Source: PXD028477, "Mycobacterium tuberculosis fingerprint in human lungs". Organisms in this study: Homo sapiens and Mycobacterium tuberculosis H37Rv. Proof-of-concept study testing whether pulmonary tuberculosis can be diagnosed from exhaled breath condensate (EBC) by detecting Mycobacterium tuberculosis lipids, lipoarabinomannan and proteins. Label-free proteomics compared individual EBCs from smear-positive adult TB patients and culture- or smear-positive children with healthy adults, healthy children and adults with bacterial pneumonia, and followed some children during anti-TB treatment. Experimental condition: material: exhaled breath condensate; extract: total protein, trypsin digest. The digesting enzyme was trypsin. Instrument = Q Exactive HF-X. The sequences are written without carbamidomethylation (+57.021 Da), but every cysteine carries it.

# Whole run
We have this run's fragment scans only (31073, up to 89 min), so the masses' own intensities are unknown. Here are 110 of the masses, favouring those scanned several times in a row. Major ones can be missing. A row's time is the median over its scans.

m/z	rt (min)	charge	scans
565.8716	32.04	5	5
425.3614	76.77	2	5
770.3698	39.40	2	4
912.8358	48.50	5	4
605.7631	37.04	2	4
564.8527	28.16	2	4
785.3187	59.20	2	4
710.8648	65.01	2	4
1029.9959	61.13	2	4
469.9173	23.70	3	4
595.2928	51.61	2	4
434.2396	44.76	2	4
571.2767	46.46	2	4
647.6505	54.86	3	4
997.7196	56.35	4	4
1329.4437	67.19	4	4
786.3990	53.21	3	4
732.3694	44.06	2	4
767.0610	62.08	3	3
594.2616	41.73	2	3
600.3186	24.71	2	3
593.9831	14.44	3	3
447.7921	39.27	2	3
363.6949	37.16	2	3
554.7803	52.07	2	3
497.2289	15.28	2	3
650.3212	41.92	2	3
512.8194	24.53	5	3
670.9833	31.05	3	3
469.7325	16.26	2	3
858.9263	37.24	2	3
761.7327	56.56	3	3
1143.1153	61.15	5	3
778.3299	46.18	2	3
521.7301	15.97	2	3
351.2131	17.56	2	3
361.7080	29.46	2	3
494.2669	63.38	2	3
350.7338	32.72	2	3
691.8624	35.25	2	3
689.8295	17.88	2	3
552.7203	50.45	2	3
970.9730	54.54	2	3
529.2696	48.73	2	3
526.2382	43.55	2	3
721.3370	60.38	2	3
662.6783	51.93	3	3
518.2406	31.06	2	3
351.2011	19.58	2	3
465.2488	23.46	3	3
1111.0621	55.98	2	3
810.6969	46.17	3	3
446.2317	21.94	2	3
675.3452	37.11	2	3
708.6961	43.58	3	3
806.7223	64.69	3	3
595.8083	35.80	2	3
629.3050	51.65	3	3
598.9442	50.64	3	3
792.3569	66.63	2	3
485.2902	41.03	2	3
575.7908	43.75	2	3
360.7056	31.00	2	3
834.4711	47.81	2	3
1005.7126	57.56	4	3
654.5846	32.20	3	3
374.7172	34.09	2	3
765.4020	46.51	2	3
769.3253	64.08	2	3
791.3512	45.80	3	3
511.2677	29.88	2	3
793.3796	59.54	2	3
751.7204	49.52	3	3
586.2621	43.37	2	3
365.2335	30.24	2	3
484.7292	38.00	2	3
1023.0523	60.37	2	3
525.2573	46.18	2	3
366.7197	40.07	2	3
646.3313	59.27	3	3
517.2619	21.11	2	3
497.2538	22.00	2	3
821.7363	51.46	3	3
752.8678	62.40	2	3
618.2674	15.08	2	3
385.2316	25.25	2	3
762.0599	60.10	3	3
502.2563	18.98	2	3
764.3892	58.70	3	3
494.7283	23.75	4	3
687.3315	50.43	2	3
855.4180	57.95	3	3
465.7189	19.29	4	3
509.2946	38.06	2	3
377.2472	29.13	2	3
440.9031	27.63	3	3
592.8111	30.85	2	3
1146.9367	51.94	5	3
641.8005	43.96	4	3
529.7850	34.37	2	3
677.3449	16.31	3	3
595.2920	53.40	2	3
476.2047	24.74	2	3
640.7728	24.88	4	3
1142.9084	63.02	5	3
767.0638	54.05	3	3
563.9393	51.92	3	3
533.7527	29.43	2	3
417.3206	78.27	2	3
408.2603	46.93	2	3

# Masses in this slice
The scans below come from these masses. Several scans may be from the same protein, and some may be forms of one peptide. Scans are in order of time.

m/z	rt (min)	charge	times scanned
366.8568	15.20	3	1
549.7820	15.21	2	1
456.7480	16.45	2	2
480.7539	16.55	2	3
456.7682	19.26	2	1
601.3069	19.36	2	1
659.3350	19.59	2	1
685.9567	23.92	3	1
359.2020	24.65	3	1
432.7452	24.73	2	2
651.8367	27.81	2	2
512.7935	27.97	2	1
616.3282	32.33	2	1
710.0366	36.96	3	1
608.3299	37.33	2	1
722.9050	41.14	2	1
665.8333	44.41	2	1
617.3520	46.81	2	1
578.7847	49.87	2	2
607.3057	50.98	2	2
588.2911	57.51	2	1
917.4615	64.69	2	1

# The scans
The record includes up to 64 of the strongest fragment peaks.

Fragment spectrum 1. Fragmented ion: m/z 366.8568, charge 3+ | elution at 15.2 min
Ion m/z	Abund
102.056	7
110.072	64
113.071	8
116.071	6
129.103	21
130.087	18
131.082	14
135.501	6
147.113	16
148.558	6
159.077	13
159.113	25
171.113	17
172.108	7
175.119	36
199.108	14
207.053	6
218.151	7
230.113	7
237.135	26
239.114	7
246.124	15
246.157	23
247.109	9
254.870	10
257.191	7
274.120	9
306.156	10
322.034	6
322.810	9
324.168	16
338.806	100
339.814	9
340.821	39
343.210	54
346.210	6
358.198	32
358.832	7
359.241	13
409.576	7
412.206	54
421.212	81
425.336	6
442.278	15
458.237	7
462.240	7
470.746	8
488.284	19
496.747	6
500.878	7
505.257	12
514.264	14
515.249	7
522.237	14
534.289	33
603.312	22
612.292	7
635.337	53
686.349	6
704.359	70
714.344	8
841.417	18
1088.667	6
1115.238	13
Marked peaks: 175.119 (y(1)); 246.157 (y(2)); 359.241 (y(3)); 488.284 (y(4)); 603.312 (y(5)); 704.359 (y(6)); 841.417 (y(7)); 421.212 (y(7)++); 470.746 (y(8)++); 514.264 (y(9)++); 159.077 (b(2)); 686.349 (y(6)-H2O); 412.206 (y(7)-H2O++); 505.257 (y(9)-H2O++); 131.082 (a(2)); 306.156 (internal SVH-H2O); 324.168 (internal SVH); 102.056 (imm. E); 110.072 (imm. H)
Potential peptides: {"ASVHTDELAR": "99%"}
Protein: GDP-mannose 4,6-dehydratase (gmdA, P71790, Mycobacterium tuberculosis)

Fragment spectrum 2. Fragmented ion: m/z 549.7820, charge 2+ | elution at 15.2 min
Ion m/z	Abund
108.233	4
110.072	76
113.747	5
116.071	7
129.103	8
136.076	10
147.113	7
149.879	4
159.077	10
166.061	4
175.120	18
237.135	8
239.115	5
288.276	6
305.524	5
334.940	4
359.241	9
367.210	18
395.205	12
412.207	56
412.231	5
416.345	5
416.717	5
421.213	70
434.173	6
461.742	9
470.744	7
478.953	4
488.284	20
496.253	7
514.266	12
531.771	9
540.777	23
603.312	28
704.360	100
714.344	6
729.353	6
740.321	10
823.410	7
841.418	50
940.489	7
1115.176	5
Same neutral mass as scan 1, in a different charge state and at about the same time. Recurring here: that scan's y(3), y(4), y(5), y(6), y(7), y(7)++, y(8)++ and y(9)++.
Marked peaks: 175.120 (y(1)); 359.241 (y(3)); 488.284 (y(4)); 603.312 (y(5)); 704.360 (y(6)); 841.418 (y(7)); 421.213 (y(7)++); 940.489 (y(8)); 470.744 (y(8)++); 514.266 (y(9)++); 159.077 (b(2)); 395.205 (b(4)); 496.253 (b(5)); 740.321 (b(7)); 823.410 (y(7)-H2O); 412.207 (y(7)-H2O++); 461.742 (y(8)-H2O++); 367.210 (a(4)); 540.777 (p-H2O++); 237.135 (internal VH); 239.115 (internal HT); 110.072 (imm. H)
Potential peptides: {"ASVHTDELAR": "99%"}
Protein: GDP-mannose 4,6-dehydratase (gmdA, P71790, Mycobacterium tuberculosis)

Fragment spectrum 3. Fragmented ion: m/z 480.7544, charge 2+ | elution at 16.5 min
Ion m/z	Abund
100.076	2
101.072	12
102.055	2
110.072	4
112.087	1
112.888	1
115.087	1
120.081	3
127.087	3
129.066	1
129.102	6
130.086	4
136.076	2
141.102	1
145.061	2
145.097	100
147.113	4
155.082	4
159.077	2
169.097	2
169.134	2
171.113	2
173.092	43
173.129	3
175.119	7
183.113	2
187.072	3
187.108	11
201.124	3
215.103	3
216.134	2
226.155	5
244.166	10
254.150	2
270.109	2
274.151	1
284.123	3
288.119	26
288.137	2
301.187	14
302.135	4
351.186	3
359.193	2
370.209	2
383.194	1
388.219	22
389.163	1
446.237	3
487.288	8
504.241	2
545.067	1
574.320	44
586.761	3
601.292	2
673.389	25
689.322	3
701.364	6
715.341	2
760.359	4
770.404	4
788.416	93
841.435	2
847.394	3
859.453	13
Marked peaks: 147.113 (y(1)); 244.166 (y(2)); 301.187 (y(3)); 388.219 (y(4)); 487.288 (y(5)); 574.320 (y(6)); 673.389 (y(7)); 788.416 (y(8)); 859.453 (y(9)); 173.092 (b(2)); 288.119 (b(3)); 129.102 (y(1)-H2O); 130.086 (y(1)-NH3); 226.155 (y(2)-H2O); 370.209 (y(4)-H2O); 770.404 (y(8)-H2O); 841.435 (y(9)-H2O); 155.082 (b(2)-H2O); 270.109 (b(3)-H2O); 145.097 (a(2)); 145.061 (internal SG); 159.077 (internal AD-CO); 169.097 (internal VS-H2O); 187.072 (internal AD); 187.108 (internal VS); 215.103 (internal DV); 284.123 (internal DVS-H2O); 302.135 (internal DVS)
Potential peptides: {"TADVSVSGPK": "99%"}
Protein: Low molecular weight antigen MTB12 (mtb12, P9WIN7, Mycobacterium tuberculosis)

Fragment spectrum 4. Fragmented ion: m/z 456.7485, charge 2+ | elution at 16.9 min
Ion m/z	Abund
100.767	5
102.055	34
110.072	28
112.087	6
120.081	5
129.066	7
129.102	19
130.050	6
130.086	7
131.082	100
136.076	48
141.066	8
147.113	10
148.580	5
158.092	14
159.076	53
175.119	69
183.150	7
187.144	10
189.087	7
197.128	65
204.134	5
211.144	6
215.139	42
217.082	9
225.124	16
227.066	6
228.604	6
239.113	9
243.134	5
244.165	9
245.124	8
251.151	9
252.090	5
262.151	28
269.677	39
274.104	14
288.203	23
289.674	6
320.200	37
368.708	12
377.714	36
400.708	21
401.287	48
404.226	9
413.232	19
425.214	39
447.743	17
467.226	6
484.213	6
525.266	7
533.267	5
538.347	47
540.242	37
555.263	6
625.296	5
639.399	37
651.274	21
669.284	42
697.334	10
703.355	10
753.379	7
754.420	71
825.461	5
Marked peaks: 175.119 (y(1)); 288.203 (y(2)); 401.287 (y(3)); 538.347 (y(4)); 269.677 (y(4)++); 639.399 (y(5)); 320.200 (y(5)++); 754.420 (y(6)); 377.714 (y(6)++); 825.461 (y(7)); 413.232 (y(7)++); 159.076 (b(2)); 274.104 (b(3)); 625.296 (b(6)); 158.092 (y(1)-NH3); 368.708 (y(6)-H2O++); 404.226 (y(7)-H2O++); 141.066 (b(2)-H2O); 131.082 (a(2)); 447.743 (p-H2O++); 189.087 (internal DT-CO); 217.082 (internal DT); 239.113 (internal TH); 251.151 (internal HL); 467.226 (internal DTHL); 110.072 (imm. H); 112.087 (imm. R-NH3)
Potential peptides: {"SADTHLLR": "99%"}
Protein: L-cysteine desulfhydrase Cds1 (cds1, O69652, Mycobacterium tuberculosis)

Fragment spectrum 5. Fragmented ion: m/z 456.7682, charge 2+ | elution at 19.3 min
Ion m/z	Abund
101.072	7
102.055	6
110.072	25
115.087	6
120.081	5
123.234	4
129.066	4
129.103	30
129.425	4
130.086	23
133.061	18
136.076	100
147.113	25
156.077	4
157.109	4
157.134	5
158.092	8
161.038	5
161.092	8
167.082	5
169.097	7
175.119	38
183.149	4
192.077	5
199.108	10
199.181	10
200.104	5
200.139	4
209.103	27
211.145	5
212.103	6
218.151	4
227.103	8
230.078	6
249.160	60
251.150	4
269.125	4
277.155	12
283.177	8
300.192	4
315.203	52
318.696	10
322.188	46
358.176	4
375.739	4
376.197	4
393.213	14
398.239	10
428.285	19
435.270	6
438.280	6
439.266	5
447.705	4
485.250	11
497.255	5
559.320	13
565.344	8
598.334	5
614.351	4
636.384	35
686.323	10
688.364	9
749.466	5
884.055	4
Marked peaks: 147.113 (y(1)); 218.151 (y(2)); 315.203 (y(3)); 428.285 (y(4)); 565.344 (y(5)); 283.177 (y(5)++); 636.384 (y(6)); 318.696 (y(6)++); 749.466 (y(7)); 277.155 (b(2)); 485.250 (b(4)); 598.334 (b(5)); 129.103 (y(1)-H2O); 130.086 (y(1)-NH3); 200.139 (y(2)-H2O); 249.160 (a(2)); 169.097 (internal PA); 183.149 (internal LP-CO); 209.103 (internal AH); 211.145 (internal LP); 251.150 (internal HL); 322.188 (internal IAH); 435.270 (internal IAHL); 110.072 (imm. H); 136.076 (imm. Y)
Potential peptides: {"YIAHLPAK": "99%"}
Protein: GDP-polyphosphate phosphotransferase (ppk2, O05877, Mycobacterium tuberculosis)

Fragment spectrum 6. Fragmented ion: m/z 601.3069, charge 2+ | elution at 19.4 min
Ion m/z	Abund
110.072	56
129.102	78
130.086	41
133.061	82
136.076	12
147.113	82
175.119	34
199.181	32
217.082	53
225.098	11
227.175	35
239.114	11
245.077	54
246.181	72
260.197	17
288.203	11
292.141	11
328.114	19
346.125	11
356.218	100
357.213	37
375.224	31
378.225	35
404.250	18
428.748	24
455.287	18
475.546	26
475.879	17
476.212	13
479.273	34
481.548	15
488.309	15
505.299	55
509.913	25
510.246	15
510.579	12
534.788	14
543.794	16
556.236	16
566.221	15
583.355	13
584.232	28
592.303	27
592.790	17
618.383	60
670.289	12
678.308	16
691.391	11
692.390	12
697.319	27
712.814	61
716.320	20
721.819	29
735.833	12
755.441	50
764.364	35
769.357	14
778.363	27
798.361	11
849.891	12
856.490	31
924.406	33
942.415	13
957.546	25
Marked peaks: 147.113 (y(1)); 260.197 (y(2)); 404.250 (y(4)); 505.299 (y(5)); 618.383 (y(6)); 755.441 (y(7)); 378.225 (y(7)++); 856.490 (y(8)); 428.748 (y(8)++); 957.546 (y(9)); 479.273 (y(9)++); 543.794 (y(10)++); 245.077 (b(2)); 346.125 (b(3)); 584.232 (b(5)); 697.319 (b(6)); 798.361 (b(7)); 942.415 (b(9)); 129.102 (y(1)-H2O); 130.086 (y(1)-NH3); 534.788 (y(10)-H2O++); 328.114 (b(3)-H2O); 566.221 (b(5)-H2O); 924.406 (b(9)-H2O); 217.082 (a(2)); 556.236 (a(5)); 592.303 (p-H2O++); 592.790 (p-NH3++); 239.114 (internal TH); 110.072 (imm. H)
Potential peptides: {"DETTHITGSLK": "99%"}
Protein: L-cysteine desulfhydrase Cds1 (cds1, O69652, Mycobacterium tuberculosis)

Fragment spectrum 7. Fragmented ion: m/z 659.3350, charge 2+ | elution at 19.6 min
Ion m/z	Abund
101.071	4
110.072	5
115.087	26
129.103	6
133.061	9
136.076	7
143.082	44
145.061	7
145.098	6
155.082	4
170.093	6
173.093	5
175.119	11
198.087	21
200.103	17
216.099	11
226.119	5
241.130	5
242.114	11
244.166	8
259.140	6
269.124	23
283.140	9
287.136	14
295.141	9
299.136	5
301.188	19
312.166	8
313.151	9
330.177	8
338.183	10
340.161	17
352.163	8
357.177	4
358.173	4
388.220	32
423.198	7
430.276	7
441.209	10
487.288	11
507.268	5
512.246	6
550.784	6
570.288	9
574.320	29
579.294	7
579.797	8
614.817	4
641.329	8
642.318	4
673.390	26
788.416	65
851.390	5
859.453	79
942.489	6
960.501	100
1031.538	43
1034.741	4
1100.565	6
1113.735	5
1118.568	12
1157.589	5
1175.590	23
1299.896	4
Compared with scan 3, the neutral mass is about 357.16 Da heavier. Shared peaks include scan 3's y(2), y(3), y(4), y(5), y(6), y(7), y(8) and y(9).
Marked peaks: 244.166 (y(2)); 301.188 (y(3)); 388.220 (y(4)); 487.288 (y(5)); 574.320 (y(6)); 673.390 (y(7)); 788.416 (y(8)); 859.453 (y(9)); 960.501 (y(10)); 1031.538 (y(11)); 1118.568 (y(12)); 1175.590 (y(13)); 143.082 (b(2)); 200.103 (b(3)); 287.136 (b(4)); 358.173 (b(5)); 129.103 (y(1)-H2O); 942.489 (y(10)-H2O); 507.268 (y(11)-H2O++); 1100.565 (y(12)-H2O); 550.784 (y(12)-H2O++); 1157.589 (y(13)-H2O); 579.294 (y(13)-H2O++); 614.817 (y(14)-H2O++); 269.124 (b(4)-H2O); 340.161 (b(5)-H2O); 441.209 (b(6)-H2O); 512.246 (b(7)-H2O); 115.087 (a(2)); 259.140 (a(4)); 330.177 (a(5)); 145.061 (internal GS); 145.098 (internal AT-CO); 155.082 (internal GP); 173.093 (internal AT); 198.087 (internal AGS-H2O); 216.099 (internal AGS); 242.114 (internal SGP); 579.797 (y(13)-H2O++ isotope)
Potential peptides: {"AAGSATADVSVSGPK": "99%"}
Protein: Low molecular weight antigen MTB12 (mtb12, P9WIN7, Mycobacterium tuberculosis)

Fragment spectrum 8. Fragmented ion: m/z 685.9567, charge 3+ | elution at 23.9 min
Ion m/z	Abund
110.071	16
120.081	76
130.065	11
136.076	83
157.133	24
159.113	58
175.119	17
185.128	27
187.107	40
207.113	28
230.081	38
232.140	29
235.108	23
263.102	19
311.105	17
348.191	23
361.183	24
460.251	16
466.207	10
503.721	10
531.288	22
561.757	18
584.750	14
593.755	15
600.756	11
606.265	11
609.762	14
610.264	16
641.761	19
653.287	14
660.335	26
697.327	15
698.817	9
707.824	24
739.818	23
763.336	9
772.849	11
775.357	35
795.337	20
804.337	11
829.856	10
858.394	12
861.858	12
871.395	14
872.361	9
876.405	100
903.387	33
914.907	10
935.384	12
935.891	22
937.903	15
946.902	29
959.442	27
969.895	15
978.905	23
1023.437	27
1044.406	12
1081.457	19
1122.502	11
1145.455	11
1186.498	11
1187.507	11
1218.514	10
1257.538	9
Marked peaks: 175.119 (y(1)); 466.207 (y(4)); 872.361 (y(8)); 1044.406 (y(10)); 1145.455 (y(11)); 641.761 (y(12)++); 739.818 (y(14)++); 804.337 (y(15)++); 861.858 (y(16)++); 935.384 (y(17)++); 978.905 (y(18)++); 187.107 (b(2)); 606.265 (y(6)-CH4SO); 1081.457 (y(11)-CH4SO); 1218.514 (y(12)-CH4SO); 609.762 (y(12)-CH4SO++); 707.824 (y(14)-CH4SO++); 795.337 (y(15)-H2O++); 829.856 (y(16)-CH4SO++); 903.387 (y(17)-CH4SO++); 946.902 (y(18)-CH4SO++); 969.895 (y(18)-H2O++); 159.113 (a(2)); 110.071 (imm. H); 120.081 (imm. F); 610.264 (y(12)-CH4SO++ isotope); 935.891 (y(17)++ isotope)
Potential peptides: {"VSFDEPVHTGDTTGM(+15.99)GSM(+15.99)R": "90%"}
Protein: GDP-mannose 4,6-dehydratase (gmdA, P71790, Mycobacterium tuberculosis)
Probable co-eluting peptide: LAYM(+15.99)TDEAVEGR (2+), giving 185.128 (b(2)); 232.140 (y(2)); 348.191 (b(3)); 361.183 (y(3)); 460.251 (y(4)); 531.288 (y(5)); 775.357 (y(7)); 876.405 (y(8)); 1023.437 (y(9)); 1186.498 (y(10)); 1257.538 (y(11))

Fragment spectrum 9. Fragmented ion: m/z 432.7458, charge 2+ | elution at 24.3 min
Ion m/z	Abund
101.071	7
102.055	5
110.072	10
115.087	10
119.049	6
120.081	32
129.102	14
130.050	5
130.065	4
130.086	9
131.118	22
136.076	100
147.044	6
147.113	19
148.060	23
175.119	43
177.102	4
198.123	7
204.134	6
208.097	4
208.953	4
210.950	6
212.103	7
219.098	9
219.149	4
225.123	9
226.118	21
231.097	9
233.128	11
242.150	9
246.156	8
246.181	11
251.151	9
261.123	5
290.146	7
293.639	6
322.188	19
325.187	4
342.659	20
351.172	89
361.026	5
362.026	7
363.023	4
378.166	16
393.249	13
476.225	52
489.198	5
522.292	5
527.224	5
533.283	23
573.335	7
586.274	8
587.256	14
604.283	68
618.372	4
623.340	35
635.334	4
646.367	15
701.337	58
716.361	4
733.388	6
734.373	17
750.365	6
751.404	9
Marked peaks: 147.113 (y(1)); 246.181 (y(2)); 393.249 (y(3)); 522.292 (y(4)); 623.340 (y(5)); 751.404 (y(6)); 242.150 (b(2)); 129.102 (y(1)-H2O); 130.086 (y(1)-NH3); 733.388 (y(6)-H2O); 734.373 (y(6)-NH3); 225.123 (b(2)-NH3); 325.187 (b(3)-H2O); 378.166 (internal TEF); 101.071 (imm. Q); 102.055 (imm. E); 120.081 (imm. F)
Potential peptides: {"LQTEFVK": "99%"}
Protein: GDP-polyphosphate phosphotransferase (ppk2, O05877, Mycobacterium tuberculosis)

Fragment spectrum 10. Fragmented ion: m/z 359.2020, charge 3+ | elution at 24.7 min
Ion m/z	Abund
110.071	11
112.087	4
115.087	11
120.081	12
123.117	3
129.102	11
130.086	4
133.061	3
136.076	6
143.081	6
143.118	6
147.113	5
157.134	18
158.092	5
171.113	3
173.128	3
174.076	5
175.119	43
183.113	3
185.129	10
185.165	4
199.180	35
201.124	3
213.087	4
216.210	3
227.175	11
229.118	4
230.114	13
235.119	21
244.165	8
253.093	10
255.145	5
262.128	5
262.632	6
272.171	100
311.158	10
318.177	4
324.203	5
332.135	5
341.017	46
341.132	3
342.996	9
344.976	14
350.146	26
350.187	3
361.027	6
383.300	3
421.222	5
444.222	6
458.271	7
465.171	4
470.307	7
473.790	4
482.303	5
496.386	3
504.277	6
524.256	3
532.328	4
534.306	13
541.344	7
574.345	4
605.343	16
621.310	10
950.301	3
Marked peaks: 175.119 (y(1)); 272.171 (y(2)); 524.256 (y(4)); 262.632 (y(4)++); 621.310 (y(5)); 311.158 (y(5)++); 227.175 (b(2)); 158.092 (y(1)-NH3); 255.145 (y(2)-NH3); 199.180 (a(2)); 350.146 (internal DPH); 465.171 (internal DPHD); 110.071 (imm. H); 112.087 (imm. R-NH3)
Potential peptides: {"ILLDPHDPR": "98%"}
Protein: Probable respiratory nitrate reductase (Beta chain) NarH (narH, O06560, Mycobacterium tuberculosis)

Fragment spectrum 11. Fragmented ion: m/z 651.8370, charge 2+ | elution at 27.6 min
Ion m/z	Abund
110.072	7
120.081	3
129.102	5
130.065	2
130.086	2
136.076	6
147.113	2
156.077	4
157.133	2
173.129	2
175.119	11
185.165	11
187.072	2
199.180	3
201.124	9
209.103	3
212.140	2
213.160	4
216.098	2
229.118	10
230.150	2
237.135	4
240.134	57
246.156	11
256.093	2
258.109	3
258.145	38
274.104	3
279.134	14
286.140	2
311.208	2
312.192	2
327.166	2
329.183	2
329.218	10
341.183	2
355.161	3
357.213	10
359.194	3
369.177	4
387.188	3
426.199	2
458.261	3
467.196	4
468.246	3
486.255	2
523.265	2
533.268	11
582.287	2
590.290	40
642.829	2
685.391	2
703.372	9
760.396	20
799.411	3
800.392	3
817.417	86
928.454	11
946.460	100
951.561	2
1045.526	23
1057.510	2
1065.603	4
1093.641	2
Marked peaks: 175.119 (y(1)); 246.156 (y(2)); 533.268 (y(5)); 590.290 (y(6)); 703.372 (y(7)); 760.396 (y(8)); 817.417 (y(9)); 946.460 (y(10)); 1045.526 (y(11)); 523.265 (y(11)++); 258.145 (b(3)); 357.213 (b(4)); 486.255 (b(5)); 1057.510 (b(12)); 799.411 (y(9)-H2O); 800.392 (y(9)-NH3); 928.454 (y(10)-H2O); 240.134 (b(3)-H2O); 468.246 (b(5)-H2O); 582.287 (b(7)-H2O); 230.150 (a(3)); 329.218 (a(4)); 458.261 (a(5)); 642.829 (p-H2O++); 173.129 (internal SL-CO); 185.165 (internal LV-CO); 187.072 (internal EG); 201.124 (internal SL); 213.160 (internal LV); 216.098 (internal GGT); 229.118 (internal VE); 286.140 (internal VEG); 329.183 (internal IGGT)
Potential peptides: {"GSLVEGGIGGTEAR": "99%"}
Protein: Low molecular weight antigen MTB12 (mtb12, P9WIN7, Mycobacterium tuberculosis)

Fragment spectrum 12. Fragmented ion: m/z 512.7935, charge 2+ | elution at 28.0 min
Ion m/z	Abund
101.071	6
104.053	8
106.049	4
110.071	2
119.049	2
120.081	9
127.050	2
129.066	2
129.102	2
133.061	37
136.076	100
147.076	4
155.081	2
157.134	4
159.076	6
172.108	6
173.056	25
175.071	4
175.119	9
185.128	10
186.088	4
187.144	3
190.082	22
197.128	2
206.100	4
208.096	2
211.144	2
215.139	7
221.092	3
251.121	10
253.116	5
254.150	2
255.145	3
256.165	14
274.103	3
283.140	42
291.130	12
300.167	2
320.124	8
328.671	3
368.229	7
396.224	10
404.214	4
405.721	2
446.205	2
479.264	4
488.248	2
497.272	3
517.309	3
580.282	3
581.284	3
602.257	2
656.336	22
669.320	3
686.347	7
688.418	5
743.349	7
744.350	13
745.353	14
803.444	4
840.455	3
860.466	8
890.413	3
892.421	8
Marked peaks: 175.119 (y(1)); 488.248 (y(4)); 656.336 (y(6)); 328.671 (y(6)++); 840.455 (y(8)); 185.128 (b(2)); 256.165 (b(3)); 157.134 (a(2))
Potential peptides: {"IAALPAPTDR": "90%"}
Protein: GDP-polyphosphate phosphotransferase (ppk2, O05877, Mycobacterium tuberculosis)

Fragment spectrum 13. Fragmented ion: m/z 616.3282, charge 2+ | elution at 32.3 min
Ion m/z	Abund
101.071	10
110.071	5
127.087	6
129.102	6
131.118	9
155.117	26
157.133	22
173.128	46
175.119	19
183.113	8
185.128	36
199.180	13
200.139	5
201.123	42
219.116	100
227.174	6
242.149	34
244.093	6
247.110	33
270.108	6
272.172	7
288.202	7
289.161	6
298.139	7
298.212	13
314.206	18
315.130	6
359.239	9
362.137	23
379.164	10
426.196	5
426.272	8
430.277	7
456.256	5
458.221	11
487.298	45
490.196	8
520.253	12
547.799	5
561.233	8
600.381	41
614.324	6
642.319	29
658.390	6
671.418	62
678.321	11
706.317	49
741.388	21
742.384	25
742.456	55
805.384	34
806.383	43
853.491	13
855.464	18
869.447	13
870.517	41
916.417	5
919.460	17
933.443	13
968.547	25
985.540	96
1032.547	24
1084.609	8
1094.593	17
Marked peaks: 175.119 (y(1)); 288.202 (y(2)); 359.239 (y(3)); 430.277 (y(4)); 487.298 (y(5)); 600.381 (y(6)); 671.418 (y(7)); 742.456 (y(8)); 870.517 (y(9)); 985.540 (y(10)); 1084.609 (y(11)); 247.110 (b(2)); 362.137 (b(3)); 490.196 (b(4)); 561.233 (b(5)); 853.491 (y(9)-NH3); 183.113 (b(2)-CH4SO); 298.139 (b(3)-CH4SO); 426.196 (b(4)-CH4SO); 219.116 (a(2)); 157.133 (internal AL-CO); 185.128 (internal AL); 242.149 (internal ALG); 244.093 (internal DQ); 315.130 (internal DQA); 101.071 (imm. Q)
Potential peptides: {"M(+15.99)VDQAALGAAIR": "99%"}
Protein: Mycosin-3 (mycP3, O53695, Mycobacterium tuberculosis)
Probable co-eluting peptide: TVLIQEM(+15.99)INR (2+), giving 201.123 (b(2)); 289.161 (y(2)); 314.206 (b(3)); 678.321 (y(5)); 806.383 (y(6)); 919.460 (y(7)); 1032.547 (y(8))

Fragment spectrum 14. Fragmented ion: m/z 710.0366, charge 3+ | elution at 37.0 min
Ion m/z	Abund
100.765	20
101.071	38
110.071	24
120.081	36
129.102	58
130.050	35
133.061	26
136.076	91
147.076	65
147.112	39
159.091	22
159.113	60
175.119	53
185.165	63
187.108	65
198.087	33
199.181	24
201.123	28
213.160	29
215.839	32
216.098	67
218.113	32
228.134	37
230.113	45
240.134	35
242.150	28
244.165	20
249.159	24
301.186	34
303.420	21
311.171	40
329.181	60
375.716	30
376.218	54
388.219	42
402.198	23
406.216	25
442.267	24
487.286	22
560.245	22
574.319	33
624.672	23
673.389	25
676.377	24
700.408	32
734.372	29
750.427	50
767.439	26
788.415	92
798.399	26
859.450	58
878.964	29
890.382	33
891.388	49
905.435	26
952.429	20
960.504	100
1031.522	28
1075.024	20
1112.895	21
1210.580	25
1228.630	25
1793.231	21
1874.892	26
Relative to scan 7, this peptide measures about 810.43 Da heavier. The peaks in common include scan 7's y(4), y(5), y(6), y(7), y(8), y(9), y(10) and y(11).
Marked peaks: 147.112 (y(1)); 244.165 (y(2)); 301.186 (y(3)); 388.219 (y(4)); 487.286 (y(5)); 574.319 (y(6)); 673.389 (y(7)); 788.415 (y(8)); 859.450 (y(9)); 960.504 (y(10)); 1031.522 (y(11)); 187.108 (b(2)); 402.198 (b(4)); 129.102 (y(1)-H2O); 1228.630 (y(14)-H2O); 734.372 (y(17)-H2O++); 798.399 (y(18)-H2O++); 159.113 (a(2)); 198.087 (internal AGS-H2O); 216.098 (internal AGS); 240.134 (internal PAA); 311.171 (internal PAAA); 329.181 (internal TNI); 101.071 (imm. Q)
Potential peptides: {"SVTNIQPAAAGSATADVSVSGPK": "99%"}
Protein: Low molecular weight antigen MTB12 (mtb12, P9WIN7, Mycobacterium tuberculosis)

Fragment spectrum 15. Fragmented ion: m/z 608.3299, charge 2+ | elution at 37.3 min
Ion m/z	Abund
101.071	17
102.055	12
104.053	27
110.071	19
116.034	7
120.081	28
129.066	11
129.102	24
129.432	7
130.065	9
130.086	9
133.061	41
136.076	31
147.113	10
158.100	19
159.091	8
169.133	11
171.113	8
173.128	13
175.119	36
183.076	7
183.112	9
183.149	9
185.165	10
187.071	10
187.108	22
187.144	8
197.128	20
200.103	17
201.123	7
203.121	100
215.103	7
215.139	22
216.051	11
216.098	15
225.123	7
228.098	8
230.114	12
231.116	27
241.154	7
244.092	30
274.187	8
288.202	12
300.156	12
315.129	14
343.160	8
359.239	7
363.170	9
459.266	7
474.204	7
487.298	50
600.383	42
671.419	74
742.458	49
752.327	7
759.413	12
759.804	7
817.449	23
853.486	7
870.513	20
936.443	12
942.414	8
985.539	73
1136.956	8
Against scan 13, this peptide measures about 16.00 Da lighter. The peaks in common include scan 13's y(2), y(3), y(5), y(6), y(7), y(8), y(9) and y(10). Moved by the same mass: that scan's b(2) to 231.116, b(4) to 474.204.
Marked peaks: 175.119 (y(1)); 288.202 (y(2)); 359.239 (y(3)); 487.298 (y(5)); 600.383 (y(6)); 671.419 (y(7)); 742.458 (y(8)); 870.513 (y(9)); 985.539 (y(10)); 231.116 (b(2)); 474.204 (b(4)); 853.486 (y(9)-NH3); 203.121 (a(2)); 129.066 (internal GA); 171.113 (internal LG); 187.108 (internal VD-CO); 200.103 (internal QA); 215.103 (internal VD); 216.098 (internal DQ-CO); 244.092 (internal DQ); 315.129 (internal DQA); 343.160 (internal VDQ); 101.071 (imm. Q); 104.053 (imm. M)
Potential peptides: {"MVDQAALGAAIR": "99%"}
Protein: Mycosin-3 (mycP3, O53695, Mycobacterium tuberculosis)

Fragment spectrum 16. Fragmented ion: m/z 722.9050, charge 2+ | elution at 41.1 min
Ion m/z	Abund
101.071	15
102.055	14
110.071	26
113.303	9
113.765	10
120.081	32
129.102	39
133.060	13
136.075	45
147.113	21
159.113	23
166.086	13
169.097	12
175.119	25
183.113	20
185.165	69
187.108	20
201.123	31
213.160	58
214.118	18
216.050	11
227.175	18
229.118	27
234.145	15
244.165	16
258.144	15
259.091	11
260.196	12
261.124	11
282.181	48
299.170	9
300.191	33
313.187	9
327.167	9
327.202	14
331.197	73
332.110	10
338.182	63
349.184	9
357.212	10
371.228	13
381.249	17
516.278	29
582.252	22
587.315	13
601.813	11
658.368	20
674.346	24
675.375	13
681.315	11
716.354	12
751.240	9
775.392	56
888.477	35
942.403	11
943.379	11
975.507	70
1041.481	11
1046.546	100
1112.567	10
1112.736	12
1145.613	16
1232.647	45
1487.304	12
Marked peaks: 147.113 (y(1)); 234.145 (y(2)); 331.197 (y(3)); 516.278 (y(5)); 587.315 (y(6)); 674.346 (y(7)); 775.392 (y(8)); 888.477 (y(9)); 975.507 (y(10)); 1046.546 (y(11)); 1145.613 (y(12)); 1232.647 (y(13)); 213.160 (b(2)); 300.191 (b(3)); 129.102 (y(1)-H2O); 313.187 (y(3)-H2O); 282.181 (b(3)-H2O); 381.249 (b(4)-H2O); 185.165 (a(2)); 159.113 (internal SV-CO); 169.097 (internal SV-H2O); 183.113 (internal LS-H2O); 187.108 (internal SV); 201.123 (internal LS); 258.144 (internal SVA); 371.228 (internal LSVA); 101.071 (imm. Q)
Potential peptides: {"VLSVASLTSAGQPSK": "99%"}
Protein: Mycosin-3 (mycP3, O53695, Mycobacterium tuberculosis)

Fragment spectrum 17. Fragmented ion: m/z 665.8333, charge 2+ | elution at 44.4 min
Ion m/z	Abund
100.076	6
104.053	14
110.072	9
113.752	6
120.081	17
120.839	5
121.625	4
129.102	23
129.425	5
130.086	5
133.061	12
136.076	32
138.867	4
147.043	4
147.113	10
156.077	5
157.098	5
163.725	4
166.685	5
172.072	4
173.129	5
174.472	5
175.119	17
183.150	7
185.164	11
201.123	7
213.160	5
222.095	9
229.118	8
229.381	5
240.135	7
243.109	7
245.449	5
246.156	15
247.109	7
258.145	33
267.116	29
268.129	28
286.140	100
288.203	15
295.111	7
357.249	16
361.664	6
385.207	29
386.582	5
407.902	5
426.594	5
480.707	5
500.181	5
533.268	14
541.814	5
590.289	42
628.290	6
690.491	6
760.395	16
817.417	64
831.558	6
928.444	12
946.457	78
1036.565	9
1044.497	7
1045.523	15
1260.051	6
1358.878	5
Relative to scan 11, this peptide measures about 27.99 Da heavier. Recurring here: that scan's y(1), y(2), y(5), y(6), y(8), y(9), y(10) and y(11). Moved by the same mass: scan 11's b(3) to 286.140, b(4) to 385.207.
Marked peaks: 175.119 (y(1)); 246.156 (y(2)); 533.268 (y(5)); 590.289 (y(6)); 760.395 (y(8)); 817.417 (y(9)); 946.457 (y(10)); 1045.523 (y(11)); 286.140 (b(3)); 385.207 (b(4)); 628.290 (b(7)); 928.444 (y(10)-H2O); 268.129 (b(3)-H2O); 258.145 (a(3)); 173.129 (internal SL-CO); 185.164 (internal LV-CO); 201.123 (internal SL); 213.160 (internal LV); 229.118 (internal VE)
Potential peptides: {"(+27.99)-GSLVEGGIGGTEAR": "75%", "GS(+27.99)LVEGGIGGTEAR": "10%"}
Protein: Low molecular weight antigen MTB12 (mtb12, P9WIN7, Mycobacterium tuberculosis)

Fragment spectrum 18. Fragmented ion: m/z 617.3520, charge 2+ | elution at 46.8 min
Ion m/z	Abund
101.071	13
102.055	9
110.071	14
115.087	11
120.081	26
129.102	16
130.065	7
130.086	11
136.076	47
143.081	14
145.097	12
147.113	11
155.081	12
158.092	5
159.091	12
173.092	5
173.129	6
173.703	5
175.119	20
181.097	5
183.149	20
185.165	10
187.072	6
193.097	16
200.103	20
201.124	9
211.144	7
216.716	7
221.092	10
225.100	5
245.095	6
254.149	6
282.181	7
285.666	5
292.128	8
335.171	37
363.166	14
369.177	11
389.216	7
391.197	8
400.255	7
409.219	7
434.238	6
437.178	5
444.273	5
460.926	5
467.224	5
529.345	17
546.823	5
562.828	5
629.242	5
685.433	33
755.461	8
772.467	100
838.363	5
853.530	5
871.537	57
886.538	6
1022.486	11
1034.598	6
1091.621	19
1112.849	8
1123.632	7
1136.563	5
Marked peaks: 175.119 (y(1)); 529.345 (y(5)); 685.433 (y(7)); 772.467 (y(8)); 871.537 (y(9)); 1034.598 (y(10)); 1091.621 (y(11)); 143.081 (b(2)); 200.103 (b(3)); 363.166 (b(4)); 158.092 (y(1)-NH3); 853.530 (y(9)-H2O); 115.087 (a(2)); 335.171 (a(4)); 193.097 (internal GY-CO); 221.092 (internal GY); 292.128 (internal AGY); 391.197 (internal AGYV); 136.076 (imm. Y)
Potential peptides: {"AAGYVSGVAALVR": "99%"}
Protein: Mycosin-3 (mycP3, O53695, Mycobacterium tuberculosis)

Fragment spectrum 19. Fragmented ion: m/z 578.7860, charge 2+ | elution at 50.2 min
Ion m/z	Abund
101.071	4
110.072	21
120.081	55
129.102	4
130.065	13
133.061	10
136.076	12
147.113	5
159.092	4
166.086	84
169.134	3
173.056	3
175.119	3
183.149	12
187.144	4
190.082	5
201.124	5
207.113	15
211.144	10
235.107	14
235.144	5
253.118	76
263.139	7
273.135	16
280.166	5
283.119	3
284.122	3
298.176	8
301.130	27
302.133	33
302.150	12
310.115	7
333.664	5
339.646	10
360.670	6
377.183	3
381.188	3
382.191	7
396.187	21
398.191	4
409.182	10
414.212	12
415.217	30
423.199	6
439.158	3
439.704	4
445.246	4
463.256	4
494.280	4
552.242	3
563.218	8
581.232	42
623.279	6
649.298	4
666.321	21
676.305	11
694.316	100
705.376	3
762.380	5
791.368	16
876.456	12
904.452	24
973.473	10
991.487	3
Marked peaks: 166.086 (y(1)); 253.118 (y(2)); 463.256 (y(4)); 409.182 (b(4)); 581.232 (b(6)); 694.316 (b(7)); 791.368 (b(8)); 396.187 (b(8)++); 904.452 (b(9)); 991.487 (b(10)); 235.107 (y(2)-H2O); 445.246 (y(4)-H2O); 563.218 (b(6)-H2O); 676.305 (b(7)-H2O); 973.473 (b(10)-H2O); 381.188 (a(4)); 666.321 (a(7)); 876.456 (a(9)); 173.056 (internal GD); 183.149 (internal LP-CO); 201.124 (internal LS); 211.144 (internal LP); 280.166 (internal PLS-H2O); 298.176 (internal PLS); 310.115 (internal HGD); 423.199 (internal HGDL); 439.158 (internal EHGD); 110.072 (imm. H); 120.081 (imm. F)
Potential peptides: {"AAEHGDLPLSF": "99%"}
Protein: Low molecular weight antigen MTB12 (mtb12, P9WIN7, Mycobacterium tuberculosis)

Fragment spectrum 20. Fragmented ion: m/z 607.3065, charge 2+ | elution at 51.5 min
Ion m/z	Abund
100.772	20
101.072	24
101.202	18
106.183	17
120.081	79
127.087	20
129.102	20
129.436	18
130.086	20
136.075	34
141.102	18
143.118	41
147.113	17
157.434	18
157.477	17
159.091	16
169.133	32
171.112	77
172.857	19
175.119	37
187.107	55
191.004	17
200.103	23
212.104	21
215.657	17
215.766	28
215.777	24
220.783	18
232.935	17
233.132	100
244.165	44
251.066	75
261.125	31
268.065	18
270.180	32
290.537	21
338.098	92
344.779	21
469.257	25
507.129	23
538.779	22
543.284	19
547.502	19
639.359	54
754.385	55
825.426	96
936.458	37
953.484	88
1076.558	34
Marked peaks: 175.119 (y(1)); 469.257 (y(3)); 639.359 (y(5)); 754.385 (y(6)); 825.426 (y(7)); 953.484 (y(8)); 261.125 (b(2)); 936.458 (y(8)-NH3); 233.132 (a(2)); 101.072 (imm. Q); 120.081 (imm. F)
Potential peptides: {"M(+15.99)LQADGIFFR": "99%"}
Protein: Conserved protein (Rv2956, I6Y242, Mycobacterium tuberculosis)

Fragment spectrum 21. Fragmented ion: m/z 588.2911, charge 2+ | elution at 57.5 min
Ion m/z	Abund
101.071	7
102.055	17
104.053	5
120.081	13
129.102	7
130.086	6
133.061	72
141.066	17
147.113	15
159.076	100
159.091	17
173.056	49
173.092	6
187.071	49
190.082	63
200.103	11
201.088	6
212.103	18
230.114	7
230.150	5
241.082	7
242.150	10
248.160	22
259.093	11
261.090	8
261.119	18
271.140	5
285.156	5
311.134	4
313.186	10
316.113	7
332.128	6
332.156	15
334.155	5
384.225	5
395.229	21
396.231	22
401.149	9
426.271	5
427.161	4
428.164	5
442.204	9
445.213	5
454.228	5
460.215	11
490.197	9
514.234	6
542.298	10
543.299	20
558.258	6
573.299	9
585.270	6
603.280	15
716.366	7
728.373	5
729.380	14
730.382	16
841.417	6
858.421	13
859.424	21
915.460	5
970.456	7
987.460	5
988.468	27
Marked peaks: 133.061 (y(1)); 190.082 (y(2)); 261.119 (y(3)); 332.156 (y(4)); 460.215 (y(5)); 573.299 (y(6)); 159.076 (b(2)); 230.114 (b(3)); 490.197 (b(5)); 603.280 (b(6)); 716.366 (b(7)); 915.460 (b(9)); 173.056 (y(2)-NH3); 141.066 (b(2)-H2O); 212.103 (b(3)-H2O); 585.270 (b(6)-H2O); 200.103 (internal QA); 242.150 (internal LQ); 261.090 (internal ME); 271.140 (internal QAA); 313.186 (internal LQA); 332.128 (internal AME); 384.225 (internal LQAA); 426.271 (internal LLQA); 445.213 (internal AMEL); 101.071 (imm. Q); 102.055 (imm. E); 104.053 (imm. M)
Potential peptides: {"ASAMELLQAAGN": "99%"}
Protein: Low molecular weight antigen MTB12 (mtb12, P9WIN7, Mycobacterium tuberculosis)
Probable co-eluting peptide: DAEEWFFTK (2+), giving 147.113 (y(1)); 187.071 (b(2)); 248.160 (y(2)); 316.113 (b(3)); 395.229 (y(3)); 542.298 (y(4)); 728.373 (y(5))

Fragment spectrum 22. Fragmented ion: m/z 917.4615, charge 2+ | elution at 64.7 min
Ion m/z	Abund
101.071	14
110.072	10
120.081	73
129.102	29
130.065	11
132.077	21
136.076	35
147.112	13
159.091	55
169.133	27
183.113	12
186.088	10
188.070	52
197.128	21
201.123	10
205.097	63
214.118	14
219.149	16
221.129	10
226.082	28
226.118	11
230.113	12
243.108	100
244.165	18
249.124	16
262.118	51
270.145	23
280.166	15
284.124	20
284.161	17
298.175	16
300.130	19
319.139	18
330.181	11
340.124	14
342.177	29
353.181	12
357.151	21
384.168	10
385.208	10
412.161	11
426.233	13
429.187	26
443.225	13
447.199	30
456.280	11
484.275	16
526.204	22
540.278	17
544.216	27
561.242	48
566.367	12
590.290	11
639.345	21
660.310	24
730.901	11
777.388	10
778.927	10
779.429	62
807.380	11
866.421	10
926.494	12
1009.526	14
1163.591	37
Marked peaks: 205.097 (y(1)); 262.118 (y(2)); 319.139 (y(3)); 447.199 (y(4)); 561.242 (y(5)); 660.310 (y(6)); 807.380 (y(7)); 201.123 (b(2)); 385.208 (b(4)); 484.275 (b(5)); 926.494 (b(9)); 429.187 (y(4)-H2O); 544.216 (y(5)-NH3); 183.113 (b(2)-H2O); 270.145 (b(3)-H2O); 1009.526 (b(10)-H2O); 456.280 (a(5)); 243.108 (internal QGG); 280.166 (internal PVT-H2O); 284.161 (internal SPV); 298.175 (internal PVT); 300.130 (internal NQG); 342.177 (internal QNV); 357.151 (internal NQGG); 426.233 (internal PVTQ); 443.225 (internal VTQN); 540.278 (internal PVTQN); 639.345 (internal PVTQNV); 101.071 (imm. Q); 120.081 (imm. F); 159.091 (imm. W)
Potential peptides: {"LSSPVTQNVTFVNQGGW": "99%"}
Protein: Low molecular weight antigen MTB12 (mtb12, P9WIN7, Mycobacterium tuberculosis)

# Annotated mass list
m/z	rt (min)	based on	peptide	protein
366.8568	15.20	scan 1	ASVHTDELAR	gmdA
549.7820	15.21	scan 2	ASVHTDELAR	gmdA
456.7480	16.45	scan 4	SADTHLLR	cds1
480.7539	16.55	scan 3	TADVSVSGPK	mtb12
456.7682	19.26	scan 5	YIAHLPAK	ppk2
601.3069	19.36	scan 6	DETTHITGSLK	cds1
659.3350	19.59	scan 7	AAGSATADVSVSGPK	mtb12
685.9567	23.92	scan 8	VSFDEPVHTGDTTGM(+15.99)GSM(+15.99)R	gmdA
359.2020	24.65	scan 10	ILLDPHDPR	narH
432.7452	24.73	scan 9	LQTEFVK	ppk2
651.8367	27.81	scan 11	GSLVEGGIGGTEAR	mtb12
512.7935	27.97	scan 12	IAALPAPTDR	ppk2
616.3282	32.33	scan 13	M(+15.99)VDQAALGAAIR	mycP3
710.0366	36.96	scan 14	SVTNIQPAAAGSATADVSVSGPK	mtb12
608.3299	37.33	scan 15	MVDQAALGAAIR	mycP3
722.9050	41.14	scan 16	VLSVASLTSAGQPSK	mycP3
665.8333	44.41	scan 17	(+27.99)-GSLVEGGIGGTEAR (site uncertain)	mtb12
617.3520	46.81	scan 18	AAGYVSGVAALVR	mycP3
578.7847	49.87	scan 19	AAEHGDLPLSF	mtb12
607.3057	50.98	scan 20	M(+15.99)LQADGIFFR	Conserved protein (I6Y242)
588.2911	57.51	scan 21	ASAMELLQAAGN	mtb12
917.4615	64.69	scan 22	LSSPVTQNVTFVNQGGW	mtb12

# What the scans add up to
- Scans 1, 2 and 8: 2 peptides of GDP-mannose 4,6-dehydratase (gmdA, P71790, Mycobacterium tuberculosis). These scans cover residues 93-111 and 304-313 of its 340 residues.
- Scans 3, 7, 11, 14, 17, 19, 21 and 22: 7 peptides of Low molecular weight antigen MTB12 (mtb12, P9WIN7, Mycobacterium tuberculosis). These scans cover residues 80-93, 102-152 and 157-168 of its 168 residues.
- Scans 4 and 6: 2 peptides of L-cysteine desulfhydrase Cds1 (cds1, O69652, Mycobacterium tuberculosis). These scans cover residues 31-38 and 57-67 of its 368 residues.
- Scans 5, 9 and 12: 3 peptides of GDP-polyphosphate phosphotransferase (ppk2, O05877, Mycobacterium tuberculosis). These scans cover residues 45-51, 93-102 and 112-119 of its 295 residues.
- Scans 13, 15, 16 and 18: 3 peptides of Mycosin-3 (mycP3, O53695, Mycobacterium tuberculosis). These scans cover residues 211-222, 282-296 and 344-356 of its 461 residues.